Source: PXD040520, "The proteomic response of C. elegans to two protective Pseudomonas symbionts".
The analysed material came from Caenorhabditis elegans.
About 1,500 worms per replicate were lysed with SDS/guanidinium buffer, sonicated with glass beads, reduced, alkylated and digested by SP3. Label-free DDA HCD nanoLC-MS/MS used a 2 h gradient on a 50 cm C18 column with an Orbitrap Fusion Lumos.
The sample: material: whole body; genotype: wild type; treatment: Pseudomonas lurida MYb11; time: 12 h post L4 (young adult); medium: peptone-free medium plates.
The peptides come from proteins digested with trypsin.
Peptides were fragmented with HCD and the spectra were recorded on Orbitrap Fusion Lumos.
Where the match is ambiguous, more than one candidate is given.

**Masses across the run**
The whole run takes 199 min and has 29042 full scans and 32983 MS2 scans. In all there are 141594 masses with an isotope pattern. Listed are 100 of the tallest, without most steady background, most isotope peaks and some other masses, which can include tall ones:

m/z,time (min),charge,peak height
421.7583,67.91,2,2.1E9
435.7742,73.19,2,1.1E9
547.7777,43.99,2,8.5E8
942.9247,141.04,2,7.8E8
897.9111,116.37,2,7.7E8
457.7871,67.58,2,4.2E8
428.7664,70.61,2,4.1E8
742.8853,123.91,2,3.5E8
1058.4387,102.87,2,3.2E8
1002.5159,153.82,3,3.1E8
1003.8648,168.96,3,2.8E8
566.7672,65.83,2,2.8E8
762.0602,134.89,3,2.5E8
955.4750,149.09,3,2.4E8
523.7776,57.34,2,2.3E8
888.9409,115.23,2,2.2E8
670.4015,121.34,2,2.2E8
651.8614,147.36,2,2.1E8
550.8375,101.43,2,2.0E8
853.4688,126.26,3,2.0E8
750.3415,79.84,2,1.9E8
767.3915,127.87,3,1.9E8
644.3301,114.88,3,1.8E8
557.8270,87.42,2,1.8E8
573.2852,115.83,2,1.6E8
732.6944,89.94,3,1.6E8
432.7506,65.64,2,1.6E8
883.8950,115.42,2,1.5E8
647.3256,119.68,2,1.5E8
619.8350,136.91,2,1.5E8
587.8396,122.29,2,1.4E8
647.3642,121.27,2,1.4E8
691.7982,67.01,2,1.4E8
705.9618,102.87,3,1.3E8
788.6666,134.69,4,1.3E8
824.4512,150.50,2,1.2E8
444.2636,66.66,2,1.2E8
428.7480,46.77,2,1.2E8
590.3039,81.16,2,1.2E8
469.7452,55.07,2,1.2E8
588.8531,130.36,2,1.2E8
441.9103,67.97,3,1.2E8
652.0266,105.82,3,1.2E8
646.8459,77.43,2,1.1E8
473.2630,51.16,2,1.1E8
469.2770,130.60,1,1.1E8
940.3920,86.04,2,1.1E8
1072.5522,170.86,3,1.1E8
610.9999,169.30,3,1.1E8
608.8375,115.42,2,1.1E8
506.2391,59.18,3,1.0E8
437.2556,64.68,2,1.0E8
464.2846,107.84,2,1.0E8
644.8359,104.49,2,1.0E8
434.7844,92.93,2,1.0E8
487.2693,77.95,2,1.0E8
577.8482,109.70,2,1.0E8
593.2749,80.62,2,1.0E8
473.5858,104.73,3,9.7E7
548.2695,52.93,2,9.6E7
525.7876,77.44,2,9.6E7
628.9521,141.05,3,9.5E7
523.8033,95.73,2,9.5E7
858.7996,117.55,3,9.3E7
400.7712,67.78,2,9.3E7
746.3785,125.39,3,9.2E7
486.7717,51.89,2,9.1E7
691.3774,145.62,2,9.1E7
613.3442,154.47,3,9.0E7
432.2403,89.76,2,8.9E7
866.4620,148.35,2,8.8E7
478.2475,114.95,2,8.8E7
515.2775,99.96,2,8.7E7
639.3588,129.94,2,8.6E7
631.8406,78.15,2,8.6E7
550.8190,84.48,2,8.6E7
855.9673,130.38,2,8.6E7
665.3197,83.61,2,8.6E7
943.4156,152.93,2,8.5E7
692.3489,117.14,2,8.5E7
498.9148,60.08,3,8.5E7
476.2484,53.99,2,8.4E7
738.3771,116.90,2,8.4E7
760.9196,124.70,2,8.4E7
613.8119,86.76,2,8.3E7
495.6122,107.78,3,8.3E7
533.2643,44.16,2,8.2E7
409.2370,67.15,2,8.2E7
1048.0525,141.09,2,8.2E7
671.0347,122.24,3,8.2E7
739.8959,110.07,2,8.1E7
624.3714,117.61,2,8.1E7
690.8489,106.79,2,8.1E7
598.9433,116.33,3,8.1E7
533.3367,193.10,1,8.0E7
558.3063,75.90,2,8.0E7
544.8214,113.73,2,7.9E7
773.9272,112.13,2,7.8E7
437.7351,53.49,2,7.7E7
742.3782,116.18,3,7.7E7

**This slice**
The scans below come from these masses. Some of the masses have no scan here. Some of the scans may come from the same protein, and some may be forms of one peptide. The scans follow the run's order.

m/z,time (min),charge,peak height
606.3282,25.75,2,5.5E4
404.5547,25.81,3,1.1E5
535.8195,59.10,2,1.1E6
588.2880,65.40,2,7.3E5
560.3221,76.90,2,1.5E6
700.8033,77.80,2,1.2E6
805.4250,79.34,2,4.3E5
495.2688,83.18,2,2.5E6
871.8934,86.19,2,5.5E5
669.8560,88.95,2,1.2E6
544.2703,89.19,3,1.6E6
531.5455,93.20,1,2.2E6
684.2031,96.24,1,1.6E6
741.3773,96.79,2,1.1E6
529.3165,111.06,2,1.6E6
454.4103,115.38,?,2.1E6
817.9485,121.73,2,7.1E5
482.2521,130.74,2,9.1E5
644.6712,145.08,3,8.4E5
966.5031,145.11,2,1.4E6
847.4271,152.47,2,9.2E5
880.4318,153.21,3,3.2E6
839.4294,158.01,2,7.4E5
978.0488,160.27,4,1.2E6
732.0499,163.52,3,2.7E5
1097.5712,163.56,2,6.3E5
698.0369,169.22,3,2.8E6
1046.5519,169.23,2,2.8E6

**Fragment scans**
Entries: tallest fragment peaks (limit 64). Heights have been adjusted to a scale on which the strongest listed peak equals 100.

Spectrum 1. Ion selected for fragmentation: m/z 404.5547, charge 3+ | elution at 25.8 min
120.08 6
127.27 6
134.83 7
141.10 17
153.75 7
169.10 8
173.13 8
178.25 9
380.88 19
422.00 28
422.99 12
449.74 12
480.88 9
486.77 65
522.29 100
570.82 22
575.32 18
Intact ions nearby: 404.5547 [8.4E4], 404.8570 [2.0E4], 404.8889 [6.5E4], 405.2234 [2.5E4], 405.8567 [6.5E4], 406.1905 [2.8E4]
Interpretation: APAGPSRPTTTR, probable
Protein: Microtubule-associated protein homolog maph-1.1 (maph-1.1, P91859)
Peak labels: 141.10 (a2), 169.10 (b2), 380.88 (y11+++), 449.74 (y8-NH3++), 486.77 (y9++), 522.29 (y10++), 570.82 (y11++), 575.32 (y5)

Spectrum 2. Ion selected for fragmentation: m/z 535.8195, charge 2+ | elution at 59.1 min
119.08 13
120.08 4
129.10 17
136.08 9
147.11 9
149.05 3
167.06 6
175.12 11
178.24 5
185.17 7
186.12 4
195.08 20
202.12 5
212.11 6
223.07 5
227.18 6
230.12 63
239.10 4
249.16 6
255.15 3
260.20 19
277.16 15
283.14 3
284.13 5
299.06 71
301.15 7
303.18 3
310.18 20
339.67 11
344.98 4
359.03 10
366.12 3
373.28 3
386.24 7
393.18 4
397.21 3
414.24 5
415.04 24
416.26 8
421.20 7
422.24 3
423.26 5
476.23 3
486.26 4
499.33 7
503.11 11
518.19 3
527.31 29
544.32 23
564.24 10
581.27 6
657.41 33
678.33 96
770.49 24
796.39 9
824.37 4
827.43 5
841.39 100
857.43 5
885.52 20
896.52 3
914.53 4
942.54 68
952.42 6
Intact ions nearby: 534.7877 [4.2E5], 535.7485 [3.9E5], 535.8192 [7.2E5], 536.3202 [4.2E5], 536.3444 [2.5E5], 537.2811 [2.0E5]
Interpretation: KGDIIQIQR, confident
Protein: glutamate--tRNA ligase (ears-1, Q23315)
Peak labels: 175.12 (y1), 186.12 (b2), 283.14 (b3-H2O), 284.13 (b3-NH3), 301.15 (b3), 303.18 (y2), 386.24 (a4), 397.21 (b4-NH3), 414.24 (b4), 416.26 (y3), 544.32 (y4), 657.41 (y5), 770.49 (y6), 885.52 (y7), 942.54 (y8)

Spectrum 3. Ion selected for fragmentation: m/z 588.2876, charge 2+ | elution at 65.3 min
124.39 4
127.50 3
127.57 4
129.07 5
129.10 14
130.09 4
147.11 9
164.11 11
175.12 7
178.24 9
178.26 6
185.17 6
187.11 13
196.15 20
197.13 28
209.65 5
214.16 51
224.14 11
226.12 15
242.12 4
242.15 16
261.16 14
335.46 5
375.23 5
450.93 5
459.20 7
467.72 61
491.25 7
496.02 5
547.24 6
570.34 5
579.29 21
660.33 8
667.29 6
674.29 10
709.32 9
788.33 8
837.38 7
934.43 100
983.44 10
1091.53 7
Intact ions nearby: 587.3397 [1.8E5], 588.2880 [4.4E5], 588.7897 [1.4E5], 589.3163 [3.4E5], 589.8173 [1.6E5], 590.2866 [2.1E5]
Interpretation: unassigned

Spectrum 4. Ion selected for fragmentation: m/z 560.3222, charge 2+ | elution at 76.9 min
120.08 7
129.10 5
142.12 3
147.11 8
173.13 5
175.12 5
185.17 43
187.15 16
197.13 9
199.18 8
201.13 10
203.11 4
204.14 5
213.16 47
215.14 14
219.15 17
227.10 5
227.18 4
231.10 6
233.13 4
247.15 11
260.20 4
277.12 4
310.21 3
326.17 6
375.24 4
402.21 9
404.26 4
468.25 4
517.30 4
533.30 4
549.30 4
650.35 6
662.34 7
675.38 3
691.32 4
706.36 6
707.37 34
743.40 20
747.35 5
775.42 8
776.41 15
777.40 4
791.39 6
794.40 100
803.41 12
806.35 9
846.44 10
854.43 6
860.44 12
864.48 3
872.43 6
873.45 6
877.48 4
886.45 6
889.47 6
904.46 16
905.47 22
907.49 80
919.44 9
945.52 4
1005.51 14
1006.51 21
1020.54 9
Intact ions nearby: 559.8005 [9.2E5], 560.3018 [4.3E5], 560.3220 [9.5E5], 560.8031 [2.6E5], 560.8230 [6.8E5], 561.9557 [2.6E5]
Interpretation: VLISGTSSLSR, confident
Protein: Microtubule-associated protein homolog maph-1.1 (maph-1.1, P91859)
Peak labels: 173.13 (internal-IS-CO), 175.12 (y1), 185.17 (a2), 199.18 (internal-LI-CO), 201.13 (internal-IS), 213.16 (b2), 227.18 (internal-LI), 375.24 (y3), 549.30 (y5), 650.35 (y6), 707.37 (y7), 794.40 (y8), 889.47 (y9-H2O), 907.49 (y9)
Probably mixed in: ITELEESIGK (2+), giving 147.11 (y1), 204.14 (y2), 215.14 (b2), 533.30 (y5), 662.34 (y6), 775.42 (y7), 904.46 (y8), 1005.51 (y9)

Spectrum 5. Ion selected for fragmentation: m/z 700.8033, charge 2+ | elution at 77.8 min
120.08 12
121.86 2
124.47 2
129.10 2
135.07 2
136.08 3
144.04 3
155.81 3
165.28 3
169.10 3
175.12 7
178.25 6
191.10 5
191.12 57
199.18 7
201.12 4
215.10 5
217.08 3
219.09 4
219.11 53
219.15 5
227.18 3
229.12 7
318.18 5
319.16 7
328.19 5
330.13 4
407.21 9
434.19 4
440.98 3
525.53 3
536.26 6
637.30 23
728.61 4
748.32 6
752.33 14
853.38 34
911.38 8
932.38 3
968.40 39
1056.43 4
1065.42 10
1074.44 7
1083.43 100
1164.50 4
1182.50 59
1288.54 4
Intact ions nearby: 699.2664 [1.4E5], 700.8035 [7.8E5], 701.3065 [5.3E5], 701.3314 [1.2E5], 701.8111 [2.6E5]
Interpretation: AFVDDTDTETMR, confident
Protein: glutamate--tRNA ligase (ears-1, Q23315)
Peak labels: 120.08 (imm(F)), 175.12 (y1), 191.12 (a2), 215.10 (internal-VD), 217.08 (internal-DT), 219.11 (b2), 318.18 (b3), 330.13 (internal-VDD), 407.21 (y3), 536.26 (y4), 637.30 (y5), 752.33 (y6), 853.38 (y7), 968.40 (y8), 1065.42 (y9-H2O), 1083.43 (y9), 1182.50 (y10)

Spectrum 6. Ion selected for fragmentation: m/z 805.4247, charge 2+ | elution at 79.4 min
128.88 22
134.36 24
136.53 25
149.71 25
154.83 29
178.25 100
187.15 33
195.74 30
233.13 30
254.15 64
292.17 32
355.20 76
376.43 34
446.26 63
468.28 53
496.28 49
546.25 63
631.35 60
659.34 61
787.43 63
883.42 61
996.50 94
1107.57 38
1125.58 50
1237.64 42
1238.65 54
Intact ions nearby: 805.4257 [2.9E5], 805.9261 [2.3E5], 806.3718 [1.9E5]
Interpretation: ISATLQLDNTDYKK, possible
Protein: glutamate--tRNA ligase (ears-1, Q23315), if the peptide is right
Peak labels: 254.15 (b3-H2O), 355.20 (b4-H2O), 468.28 (b5-H2O), 883.42 (y7), 996.50 (y8), 1237.64 (y10), 1238.65 (y10 13C)

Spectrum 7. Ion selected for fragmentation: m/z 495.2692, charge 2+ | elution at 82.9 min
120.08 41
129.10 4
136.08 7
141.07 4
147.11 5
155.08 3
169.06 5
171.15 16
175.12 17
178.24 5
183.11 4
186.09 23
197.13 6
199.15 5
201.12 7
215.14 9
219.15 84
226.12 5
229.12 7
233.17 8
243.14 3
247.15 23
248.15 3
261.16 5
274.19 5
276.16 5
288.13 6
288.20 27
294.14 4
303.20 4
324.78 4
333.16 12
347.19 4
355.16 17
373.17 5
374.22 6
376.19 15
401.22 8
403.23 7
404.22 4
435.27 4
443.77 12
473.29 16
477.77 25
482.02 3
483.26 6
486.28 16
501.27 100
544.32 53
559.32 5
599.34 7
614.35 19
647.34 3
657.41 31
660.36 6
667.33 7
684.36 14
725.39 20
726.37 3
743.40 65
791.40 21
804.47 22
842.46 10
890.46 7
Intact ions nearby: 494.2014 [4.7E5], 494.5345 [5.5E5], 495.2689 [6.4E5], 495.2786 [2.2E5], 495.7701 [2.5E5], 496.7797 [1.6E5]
Interpretation: FVELPGAEK, confident
Protein: glutamate--tRNA ligase (ears-1, Q23315)
Peak labels: 120.08 (imm(F)), 129.10 (y1-H2O), 147.11 (y1), 155.08 (internal-PG), 201.12 (internal-VE-CO), 215.14 (internal-EL-CO), 219.15 (a2), 226.12 (internal-PGA), 229.12 (internal-VE), 243.14 (internal-EL), 247.15 (b2), 276.16 (y2), 347.19 (y3), 355.16 (internal-PGAE), 376.19 (b3), 404.22 (y4), 483.26 (y5-H2O), 501.27 (y5), 614.35 (y6), 725.39 (y7-H2O), 726.37 (y7-NH3), 743.40 (y7), 842.46 (y8)

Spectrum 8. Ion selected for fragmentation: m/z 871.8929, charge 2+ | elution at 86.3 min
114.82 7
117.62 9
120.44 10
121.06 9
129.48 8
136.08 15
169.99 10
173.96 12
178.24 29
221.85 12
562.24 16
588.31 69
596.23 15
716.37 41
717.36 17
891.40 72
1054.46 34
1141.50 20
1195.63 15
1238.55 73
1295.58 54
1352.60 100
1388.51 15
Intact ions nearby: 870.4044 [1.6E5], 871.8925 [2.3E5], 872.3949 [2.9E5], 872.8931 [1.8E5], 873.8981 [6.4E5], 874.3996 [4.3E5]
Interpretation: unidentified

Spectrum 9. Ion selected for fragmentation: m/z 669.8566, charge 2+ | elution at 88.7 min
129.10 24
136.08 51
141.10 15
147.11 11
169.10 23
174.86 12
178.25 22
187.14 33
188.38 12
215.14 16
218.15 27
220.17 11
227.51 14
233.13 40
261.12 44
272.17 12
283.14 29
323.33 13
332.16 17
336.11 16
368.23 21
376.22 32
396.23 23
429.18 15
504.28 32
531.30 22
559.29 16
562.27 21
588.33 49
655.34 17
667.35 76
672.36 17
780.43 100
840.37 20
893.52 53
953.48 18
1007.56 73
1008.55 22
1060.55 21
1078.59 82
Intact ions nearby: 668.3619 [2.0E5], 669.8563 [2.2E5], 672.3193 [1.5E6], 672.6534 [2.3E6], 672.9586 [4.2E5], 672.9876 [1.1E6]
Interpretation: YPANIIYQSAAK, confident
Protein: Microtubule-associated protein homolog maph-1.1 (maph-1.1, P91859)
Peak labels: 129.10 (y1-H2O), 136.08 (imm(Y)), 141.10 (internal-PA-CO), 147.11 (y1), 169.10 (internal-PA), 218.15 (y2), 233.13 (a2), 261.12 (b2), 283.14 (internal-PAN), 332.16 (b3), 376.22 (y4), 396.23 (internal-PANI), 429.18 (b4-NH3), 504.28 (y5), 531.30 (y10-NH3++), 559.29 (b5), 588.33 (y11++), 655.34 (b6-NH3), 667.35 (y6), 672.36 (b6), 780.43 (y7), 893.52 (y8), 1007.56 (y9), 1078.59 (y10)

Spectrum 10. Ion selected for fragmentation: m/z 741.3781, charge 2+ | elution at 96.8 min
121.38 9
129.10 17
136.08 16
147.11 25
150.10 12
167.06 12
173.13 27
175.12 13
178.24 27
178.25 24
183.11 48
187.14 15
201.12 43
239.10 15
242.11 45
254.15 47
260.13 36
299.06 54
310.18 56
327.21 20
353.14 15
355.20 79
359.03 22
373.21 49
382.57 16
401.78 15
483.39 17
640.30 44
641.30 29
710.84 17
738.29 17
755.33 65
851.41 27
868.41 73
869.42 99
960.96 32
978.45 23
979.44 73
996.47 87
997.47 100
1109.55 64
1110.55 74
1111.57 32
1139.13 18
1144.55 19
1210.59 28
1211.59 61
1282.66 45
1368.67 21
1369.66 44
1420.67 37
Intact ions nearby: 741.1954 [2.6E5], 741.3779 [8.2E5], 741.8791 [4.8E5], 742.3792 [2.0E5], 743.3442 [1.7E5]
Interpretation: ISATLQLDNTDYK, confident
Protein: glutamate--tRNA ligase (ears-1, Q23315)
Peak labels: 129.10 (y1-H2O), 136.08 (imm(Y)), 147.11 (y1), 173.13 (a2), 183.11 (b2-H2O), 201.12 (b2), 242.11 (internal-SAT-H2O), 254.15 (b3-H2O), 260.13 (internal-SAT), 310.18 (y2), 355.20 (b4-H2O), 373.21 (b4), 640.30 (y5), 738.29 (y6-NH3), 755.33 (y6), 868.41 (y7), 978.45 (y8-H2O), 979.44 (y8-NH3), 996.47 (y8), 997.47 (y8 13C), 1109.55 (y9), 1110.55 (y9 13C), 1210.59 (y10), 1368.67 (y12)

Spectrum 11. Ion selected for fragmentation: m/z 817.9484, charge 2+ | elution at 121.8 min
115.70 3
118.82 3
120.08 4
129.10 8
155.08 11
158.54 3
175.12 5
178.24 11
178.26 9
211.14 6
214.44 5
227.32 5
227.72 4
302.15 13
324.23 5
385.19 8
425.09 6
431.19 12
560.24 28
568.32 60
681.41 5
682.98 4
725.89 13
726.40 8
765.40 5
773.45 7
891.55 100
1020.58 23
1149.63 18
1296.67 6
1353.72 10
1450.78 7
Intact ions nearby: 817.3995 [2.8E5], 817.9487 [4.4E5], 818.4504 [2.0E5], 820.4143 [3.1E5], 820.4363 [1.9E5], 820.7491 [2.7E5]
Interpretation: IAPGFEEPLIPQAPR, confident
Protein: Microtubule-associated protein homolog maph-1.1 (maph-1.1, P91859)
Peak labels: 120.08 (imm(F)), 155.08 (internal-PG), 175.12 (y1), 211.14 (internal-PL), 302.15 (internal-PGF), 324.23 (internal-PLI), 431.19 (internal-PGFE), 560.24 (internal-PGFEE), 568.32 (y5), 681.41 (y6), 725.89 (y13++), 891.55 (y8), 1020.58 (y9), 1149.63 (y10), 1353.72 (y12), 1450.78 (y13)

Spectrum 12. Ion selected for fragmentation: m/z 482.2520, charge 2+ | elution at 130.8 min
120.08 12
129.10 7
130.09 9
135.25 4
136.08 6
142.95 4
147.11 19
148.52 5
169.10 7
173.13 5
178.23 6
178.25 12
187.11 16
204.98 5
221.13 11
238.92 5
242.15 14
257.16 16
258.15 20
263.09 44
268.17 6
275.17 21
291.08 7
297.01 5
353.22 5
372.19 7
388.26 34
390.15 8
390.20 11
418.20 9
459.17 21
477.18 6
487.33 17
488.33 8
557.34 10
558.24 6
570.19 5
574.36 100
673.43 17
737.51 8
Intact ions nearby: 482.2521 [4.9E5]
Interpretation: C[Pyro-carbamidomethyl]FVSVIQK, likely
Protein: DUF19 domain-containing protein (CELE_F53H4.2, Q93778), if the peptide is right
Peak labels: 120.08 (imm(F)), 129.10 (y1-H2O), 130.09 (y1-NH3), 147.11 (y1), 169.10 (internal-VS-H2O), 187.11 (internal-VS), 242.15 (internal-IQ), 257.16 (y2-H2O), 258.15 (y2-NH3), 263.09 (a2), 275.17 (y2), 291.08 (b2), 388.26 (y3), 390.15 (b3), 459.17 (b4-H2O), 477.18 (b4), 487.33 (y4), 557.34 (y5-NH3), 558.24 (b5-H2O), 574.36 (y5), 673.43 (y6)

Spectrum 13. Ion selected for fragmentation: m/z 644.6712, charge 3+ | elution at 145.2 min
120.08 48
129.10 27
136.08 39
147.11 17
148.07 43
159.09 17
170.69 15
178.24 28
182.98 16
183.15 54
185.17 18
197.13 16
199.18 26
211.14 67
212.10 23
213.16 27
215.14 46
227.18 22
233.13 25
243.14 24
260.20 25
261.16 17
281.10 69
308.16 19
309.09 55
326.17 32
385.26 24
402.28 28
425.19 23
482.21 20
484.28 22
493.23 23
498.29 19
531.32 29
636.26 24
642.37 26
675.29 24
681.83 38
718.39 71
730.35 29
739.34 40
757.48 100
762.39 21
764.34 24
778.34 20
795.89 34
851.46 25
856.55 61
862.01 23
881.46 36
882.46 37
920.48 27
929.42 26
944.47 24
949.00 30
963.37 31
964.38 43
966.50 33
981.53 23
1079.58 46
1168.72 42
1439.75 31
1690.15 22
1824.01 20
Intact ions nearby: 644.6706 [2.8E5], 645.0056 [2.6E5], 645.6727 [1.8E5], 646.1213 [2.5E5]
Interpretation: LEC[Carbamidomethyl]SSEEQLVLIEAALK, confident
Protein: DUF19 domain-containing protein (CELE_F53H4.2, Q93778)
Peak labels: 129.10 (y1-H2O), 147.11 (y1), 215.14 (a2), 243.14 (b2), 260.20 (y2), 402.28 (y4), 531.32 (y5), 757.48 (y7), 856.55 (y8), 963.37 (b8)

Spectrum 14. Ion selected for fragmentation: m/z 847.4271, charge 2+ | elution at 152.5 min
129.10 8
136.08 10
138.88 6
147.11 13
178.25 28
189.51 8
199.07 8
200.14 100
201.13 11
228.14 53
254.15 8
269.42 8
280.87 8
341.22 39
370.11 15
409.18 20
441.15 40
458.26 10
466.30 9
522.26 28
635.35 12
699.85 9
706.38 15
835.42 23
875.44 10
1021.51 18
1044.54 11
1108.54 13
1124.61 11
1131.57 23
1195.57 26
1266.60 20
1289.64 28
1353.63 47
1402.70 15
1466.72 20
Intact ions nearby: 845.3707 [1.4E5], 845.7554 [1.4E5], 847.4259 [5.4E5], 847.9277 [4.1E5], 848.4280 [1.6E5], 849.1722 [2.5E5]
Interpretation: NLLSASSWEALLM[Oxidation]DK, confident
Protein: DUF19 domain-containing protein (CELE_F53H4.2, Q93778)
Peak labels: 129.10 (y1-H2O), 147.11 (y1), 200.14 (a2), 201.13 (internal-LS), 228.14 (b2), 341.22 (b3), 409.18 (y3), 522.26 (y4), 635.35 (y5), 706.38 (y6), 835.42 (y7), 1021.51 (y8), 1044.54 (y9-CH4SO), 1108.54 (y9), 1131.57 (y10-CH4SO), 1195.57 (y10), 1266.60 (y11), 1289.64 (y12-CH4SO), 1353.63 (y12), 1466.72 (y13)

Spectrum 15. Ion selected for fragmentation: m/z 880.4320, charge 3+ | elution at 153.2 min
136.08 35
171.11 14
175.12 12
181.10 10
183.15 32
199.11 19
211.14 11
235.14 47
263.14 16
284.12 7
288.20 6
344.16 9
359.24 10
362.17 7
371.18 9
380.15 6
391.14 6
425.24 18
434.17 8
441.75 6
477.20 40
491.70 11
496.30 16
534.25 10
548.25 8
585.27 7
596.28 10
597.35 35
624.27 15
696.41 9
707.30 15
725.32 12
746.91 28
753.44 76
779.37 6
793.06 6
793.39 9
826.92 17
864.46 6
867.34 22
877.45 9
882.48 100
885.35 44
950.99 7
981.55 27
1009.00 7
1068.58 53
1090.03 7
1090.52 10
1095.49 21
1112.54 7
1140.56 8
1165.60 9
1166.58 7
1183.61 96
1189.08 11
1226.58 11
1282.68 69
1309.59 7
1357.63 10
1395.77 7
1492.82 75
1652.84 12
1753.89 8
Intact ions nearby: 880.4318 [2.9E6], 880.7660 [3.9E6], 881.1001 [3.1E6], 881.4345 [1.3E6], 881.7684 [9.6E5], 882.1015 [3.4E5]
Interpretation: VYPTYDFTC[Carbamidomethyl]PIVDSVEGVTHALR, confident
Protein: glutamate--tRNA ligase (ears-1, Q23315)
Peak labels: 136.08 (imm(Y)), 171.11 (internal-PT-CO), 175.12 (y1), 181.10 (internal-PT-H2O), 183.15 (internal-PI-CO), 199.11 (internal-PT), 211.14 (internal-PI), 235.14 (a2), 263.14 (b2), 288.20 (y2), 344.16 (internal-YPT-H2O), 359.24 (y3), 362.17 (internal-YPT), 371.18 (internal-C[Carbamidomethyl]PI), 380.15 (internal-TYD), 425.24 (internal-PIVD), 441.75 (y8++), 477.20 (internal-PTYD), 496.30 (y4), 597.35 (y5), 624.27 (internal-PTYDF), 696.41 (y6), 725.32 (internal-PTYDFT), 746.91 (y14++), 753.44 (y7), 793.06 (y21+++), 793.39 (y21+++ 13C), 826.92 (y15++), 877.45 (y16++), 882.48 (y8), 950.99 (y17++), 981.55 (y9), 1068.58 (y10), 1090.03 (y19++), 1140.56 (y20++), 1165.60 (y11-H2O), 1166.58 (y11-NH3), 1183.61 (y11), 1189.08 (y21++), 1282.68 (y12), 1357.63 (b11), 1395.77 (y13), 1492.82 (y14), 1652.84 (y15), 1753.89 (y16)

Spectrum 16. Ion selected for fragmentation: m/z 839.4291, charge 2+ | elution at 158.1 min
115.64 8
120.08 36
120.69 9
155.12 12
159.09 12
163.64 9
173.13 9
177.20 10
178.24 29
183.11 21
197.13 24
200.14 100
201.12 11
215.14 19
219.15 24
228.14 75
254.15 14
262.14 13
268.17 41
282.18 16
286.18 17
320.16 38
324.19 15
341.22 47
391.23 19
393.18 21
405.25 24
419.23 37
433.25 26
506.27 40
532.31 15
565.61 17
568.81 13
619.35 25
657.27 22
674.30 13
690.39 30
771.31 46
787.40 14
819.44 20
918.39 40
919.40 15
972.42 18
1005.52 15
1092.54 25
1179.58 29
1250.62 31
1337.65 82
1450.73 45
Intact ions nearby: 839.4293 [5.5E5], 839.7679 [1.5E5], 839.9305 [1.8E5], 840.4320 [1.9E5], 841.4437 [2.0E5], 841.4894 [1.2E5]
Against scan 14, this peptide measures about 16.00 Da lighter. Recurring here: scan 14's b2 and b3. Moved by the same mass: scan 14's y3 to 393.18, y4 to 506.27, y5 to 619.35, y6 to 690.39, y7 to 819.44.
Interpretation: NLLSASSWEALLMDK, confident
Protein: DUF19 domain-containing protein (CELE_F53H4.2, Q93778)
Peak labels: 159.09 (imm(W)), 173.13 (internal-LS-CO), 183.11 (internal-LS-H2O), 200.14 (a2), 201.12 (internal-LS), 228.14 (b2), 262.14 (y2), 324.19 (b3-NH3), 341.22 (b3), 393.18 (y3), 506.27 (y4), 619.35 (y5), 690.39 (y6), 819.44 (y7), 1005.52 (y8), 1092.54 (y9), 1179.58 (y10), 1250.62 (y11), 1337.65 (y12), 1450.73 (y13)

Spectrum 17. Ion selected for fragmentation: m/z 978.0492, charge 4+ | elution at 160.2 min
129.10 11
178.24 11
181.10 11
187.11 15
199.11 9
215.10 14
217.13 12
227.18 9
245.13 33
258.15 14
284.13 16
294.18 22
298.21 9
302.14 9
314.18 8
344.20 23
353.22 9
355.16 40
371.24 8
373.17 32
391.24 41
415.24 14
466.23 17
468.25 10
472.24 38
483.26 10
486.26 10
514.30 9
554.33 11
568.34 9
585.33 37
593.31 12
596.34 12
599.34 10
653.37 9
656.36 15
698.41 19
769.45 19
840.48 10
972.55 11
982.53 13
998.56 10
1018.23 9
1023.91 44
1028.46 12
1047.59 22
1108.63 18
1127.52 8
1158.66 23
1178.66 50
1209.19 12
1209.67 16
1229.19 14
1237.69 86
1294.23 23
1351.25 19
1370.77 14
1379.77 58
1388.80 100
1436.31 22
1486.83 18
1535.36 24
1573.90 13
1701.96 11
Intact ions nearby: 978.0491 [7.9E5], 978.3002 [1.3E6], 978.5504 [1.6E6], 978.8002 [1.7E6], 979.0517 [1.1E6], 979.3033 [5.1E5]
Interpretation: DVSAVLLAAPTLGNLGTTSALLEQGKPLPVFTNTKPFK, confident
Protein: Microtubule-associated protein homolog maph-1.1 (maph-1.1, P91859)
Peak labels: 129.10 (y1-H2O), 181.10 (internal-PT-H2O), 187.11 (a2), 199.11 (internal-PT), 215.10 (b2), 217.13 (internal-PF-CO), 227.18 (internal-LL), 245.13 (internal-PF), 258.15 (internal-VSA), 284.13 (b3-H2O), 294.18 (y2), 298.21 (internal-LLA), 302.14 (b3), 314.18 (internal-QGK), 344.20 (internal-PVF), 353.22 (internal-LAAP), 355.16 (b4-H2O), 373.17 (b4), 391.24 (y3), 472.24 (b5), 483.26 (y8-NH3++), 585.33 (b6), 596.34 (internal-PTLGNL), 698.41 (b7), 769.45 (b8), 840.48 (b9), 972.55 (y17++), 982.53 (y8), 1023.91 (y29+++), 1047.59 (y30+++), 1158.66 (y21++), 1178.66 (y10), 1209.19 (y22++), 1229.19 (y23-NH3++), 1237.69 (y23++), 1294.23 (y24++), 1351.25 (y25++), 1379.77 (y26++), 1388.80 (y12), 1436.31 (y27++), 1486.83 (y28++), 1535.36 (y29++), 1573.90 (y14), 1701.96 (y15)

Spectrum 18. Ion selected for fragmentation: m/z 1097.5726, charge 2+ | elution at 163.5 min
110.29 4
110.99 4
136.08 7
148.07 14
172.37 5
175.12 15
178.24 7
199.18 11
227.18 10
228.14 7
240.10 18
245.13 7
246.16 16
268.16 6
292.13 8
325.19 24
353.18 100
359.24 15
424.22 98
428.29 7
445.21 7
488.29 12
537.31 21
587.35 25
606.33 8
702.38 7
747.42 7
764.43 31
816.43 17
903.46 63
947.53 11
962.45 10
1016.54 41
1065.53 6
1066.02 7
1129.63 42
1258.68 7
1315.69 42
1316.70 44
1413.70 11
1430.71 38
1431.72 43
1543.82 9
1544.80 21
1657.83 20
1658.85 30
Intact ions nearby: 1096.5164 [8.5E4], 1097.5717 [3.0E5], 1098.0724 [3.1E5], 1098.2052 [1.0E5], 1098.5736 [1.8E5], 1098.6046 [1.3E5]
Interpretation: [Gln->pyro-Glu]-QQLALNLDGELLSNDVEIAR, confident
Protein: glutamate--tRNA ligase (ears-1, Q23315)
Peak labels: 175.12 (y1), 199.18 (internal-LL-CO), 227.18 (internal-LL), 228.14 (internal-LN), 240.10 (b2), 246.16 (y2), 325.19 (a3), 353.18 (b3), 359.24 (y3), 424.22 (b4), 488.29 (y4), 537.31 (b5), 587.35 (y5), 702.38 (y6), 764.43 (b7), 816.43 (y7), 903.46 (y8), 1016.54 (y9), 1065.53 (b10), 1129.63 (y10), 1258.68 (y11), 1315.69 (y12), 1316.70 (y12 13C), 1413.70 (y13-NH3), 1430.71 (y13), 1431.72 (y13 13C)

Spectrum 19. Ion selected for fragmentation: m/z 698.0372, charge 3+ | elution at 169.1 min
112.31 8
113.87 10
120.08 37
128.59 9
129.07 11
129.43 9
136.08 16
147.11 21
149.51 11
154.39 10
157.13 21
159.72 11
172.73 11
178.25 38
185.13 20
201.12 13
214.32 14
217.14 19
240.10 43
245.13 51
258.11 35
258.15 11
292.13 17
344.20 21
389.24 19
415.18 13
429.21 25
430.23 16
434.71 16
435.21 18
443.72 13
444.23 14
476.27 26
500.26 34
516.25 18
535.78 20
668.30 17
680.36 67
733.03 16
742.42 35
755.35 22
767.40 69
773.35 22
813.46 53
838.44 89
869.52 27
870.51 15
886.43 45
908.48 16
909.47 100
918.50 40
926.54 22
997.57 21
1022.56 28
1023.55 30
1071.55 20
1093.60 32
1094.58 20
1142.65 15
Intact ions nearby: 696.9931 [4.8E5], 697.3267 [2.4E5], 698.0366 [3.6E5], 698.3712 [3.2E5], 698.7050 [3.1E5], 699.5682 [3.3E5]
Interpretation: EQPPYASILALAASGFSLEK, confident
Protein: glutamate--tRNA ligase (ears-1, Q23315)
Peak labels: 120.08 (imm(F)), 136.08 (imm(Y)), 147.11 (y1), 157.13 (internal-LA-CO), 185.13 (internal-LA), 201.12 (internal-SI), 240.10 (b2-H2O), 258.11 (b2), 258.15 (y2-H2O), 292.13 (internal-SGF), 389.24 (y3), 429.21 (internal-PPYA), 476.27 (y4), 516.25 (internal-PPYAS), 668.30 (b6-H2O), 680.36 (y6), 755.35 (b7-H2O), 767.40 (y7), 773.35 (b7), 838.44 (y8), 886.43 (b8), 909.47 (y9), 1022.56 (y10), 1093.60 (y11)

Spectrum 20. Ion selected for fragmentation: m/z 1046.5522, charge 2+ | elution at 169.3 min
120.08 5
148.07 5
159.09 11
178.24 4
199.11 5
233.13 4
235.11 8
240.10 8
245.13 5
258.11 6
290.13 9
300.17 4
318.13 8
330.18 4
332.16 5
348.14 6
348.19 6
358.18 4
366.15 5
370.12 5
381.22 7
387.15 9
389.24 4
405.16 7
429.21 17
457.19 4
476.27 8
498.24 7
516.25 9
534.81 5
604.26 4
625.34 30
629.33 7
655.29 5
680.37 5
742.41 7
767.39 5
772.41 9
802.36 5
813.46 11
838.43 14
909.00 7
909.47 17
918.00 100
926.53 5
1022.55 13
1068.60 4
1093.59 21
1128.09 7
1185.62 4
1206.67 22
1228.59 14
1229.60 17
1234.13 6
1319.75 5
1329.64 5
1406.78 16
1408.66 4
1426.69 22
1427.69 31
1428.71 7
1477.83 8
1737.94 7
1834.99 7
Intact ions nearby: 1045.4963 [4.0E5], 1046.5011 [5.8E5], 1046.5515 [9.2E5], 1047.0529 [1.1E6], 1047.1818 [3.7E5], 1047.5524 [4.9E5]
The same neutral mass as scan 19, at another charge and at about the same time. Recurring here: that scan's y3, y4, y6, y7, y8, y9, y10 and y11.
Interpretation: EQPPYASILALAASGFSLEK, confident
Protein: glutamate--tRNA ligase (ears-1, Q23315)
Peak labels: 120.08 (imm(F)), 235.11 (internal-YA), 240.10 (b2-H2O), 258.11 (b2), 330.18 (internal-FSL-H2O), 332.16 (internal-PYA), 348.19 (internal-FSL), 358.18 (internal-PPY), 389.24 (y3), 429.21 (internal-PPYA), 476.27 (y4), 516.25 (internal-PPYAS), 629.33 (internal-PPYASI), 680.37 (y6), 767.39 (y7), 838.43 (y8), 909.00 (y18-H2O++), 909.47 (y9), 918.00 (y18++), 1022.55 (y10), 1093.59 (y11), 1206.67 (y12), 1319.75 (y13), 1406.78 (y14), 1477.83 (y15), 1737.94 (y17), 1834.99 (y18)

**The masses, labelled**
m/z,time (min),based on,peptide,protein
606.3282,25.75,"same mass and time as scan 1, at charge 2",APAGPSRPTTTR,maph-1.1
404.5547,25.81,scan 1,APAGPSRPTTTR,maph-1.1
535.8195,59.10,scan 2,KGDIIQIQR,ears-1
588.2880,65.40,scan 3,unknown,-
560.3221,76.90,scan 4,VLISGTSSLSR,maph-1.1
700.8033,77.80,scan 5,AFVDDTDTETMR,ears-1
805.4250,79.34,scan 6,ISATLQLDNTDYKK (uncertain),"ears-1, if the peptide is right"
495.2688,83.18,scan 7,FVELPGAEK,ears-1
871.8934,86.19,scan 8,unknown,-
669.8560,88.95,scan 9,YPANIIYQSAAK,maph-1.1
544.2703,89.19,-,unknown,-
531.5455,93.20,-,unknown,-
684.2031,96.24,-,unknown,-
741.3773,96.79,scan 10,ISATLQLDNTDYK,ears-1
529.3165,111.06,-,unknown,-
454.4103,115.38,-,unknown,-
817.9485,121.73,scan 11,IAPGFEEPLIPQAPR,maph-1.1
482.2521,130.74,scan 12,C[Pyro-carbamidomethyl]FVSVIQK (uncertain),"DUF19 domain-containing protein (Q93778), if the peptide is right"
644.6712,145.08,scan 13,LEC[Carbamidomethyl]SSEEQLVLIEAALK,DUF19 domain-containing protein (Q93778)
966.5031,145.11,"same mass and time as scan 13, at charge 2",LEC[Carbamidomethyl]SSEEQLVLIEAALK,DUF19 domain-containing protein (Q93778)
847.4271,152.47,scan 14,NLLSASSWEALLM[Oxidation]DK,DUF19 domain-containing protein (Q93778)
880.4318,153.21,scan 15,VYPTYDFTC[Carbamidomethyl]PIVDSVEGVTHALR,ears-1
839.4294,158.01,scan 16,NLLSASSWEALLMDK,DUF19 domain-containing protein (Q93778)
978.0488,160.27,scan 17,DVSAVLLAAPTLGNLGTTSALLEQGKPLPVFTNTKPFK,maph-1.1
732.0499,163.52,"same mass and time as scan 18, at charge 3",[Gln->pyro-Glu]-QQLALNLDGELLSNDVEIAR,ears-1
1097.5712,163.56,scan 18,[Gln->pyro-Glu]-QQLALNLDGELLSNDVEIAR,ears-1
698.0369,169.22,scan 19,EQPPYASILALAASGFSLEK,ears-1
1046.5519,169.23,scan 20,EQPPYASILALAASGFSLEK,ears-1

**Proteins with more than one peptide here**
- Scans 1, 4, 9, 11 and 17: 5 peptides of Microtubule-associated protein homolog maph-1.1 (maph-1.1, P91859). These scans cover residues 51-88, 121-132, 189-199, 273-284 and 562-576 of its 878 residues.
- Scans 2, 5, 7, 10, 15, 18, 19 and 20: 7 peptides of glutamate--tRNA ligase (ears-1, Q23315). These scans cover residues 14-33, 41-60, 183-191, 285-296, 369-391, 587-599 and 665-673 of its 1149 residues. Scan 6 may belong here too.
- Scans 13, 14 and 16: 2 peptides of DUF19 domain-containing protein (CELE_F53H4.2, Q93778). These scans cover residues 60-74 and 163-179 of its 219 residues. Scan 12 may belong here too.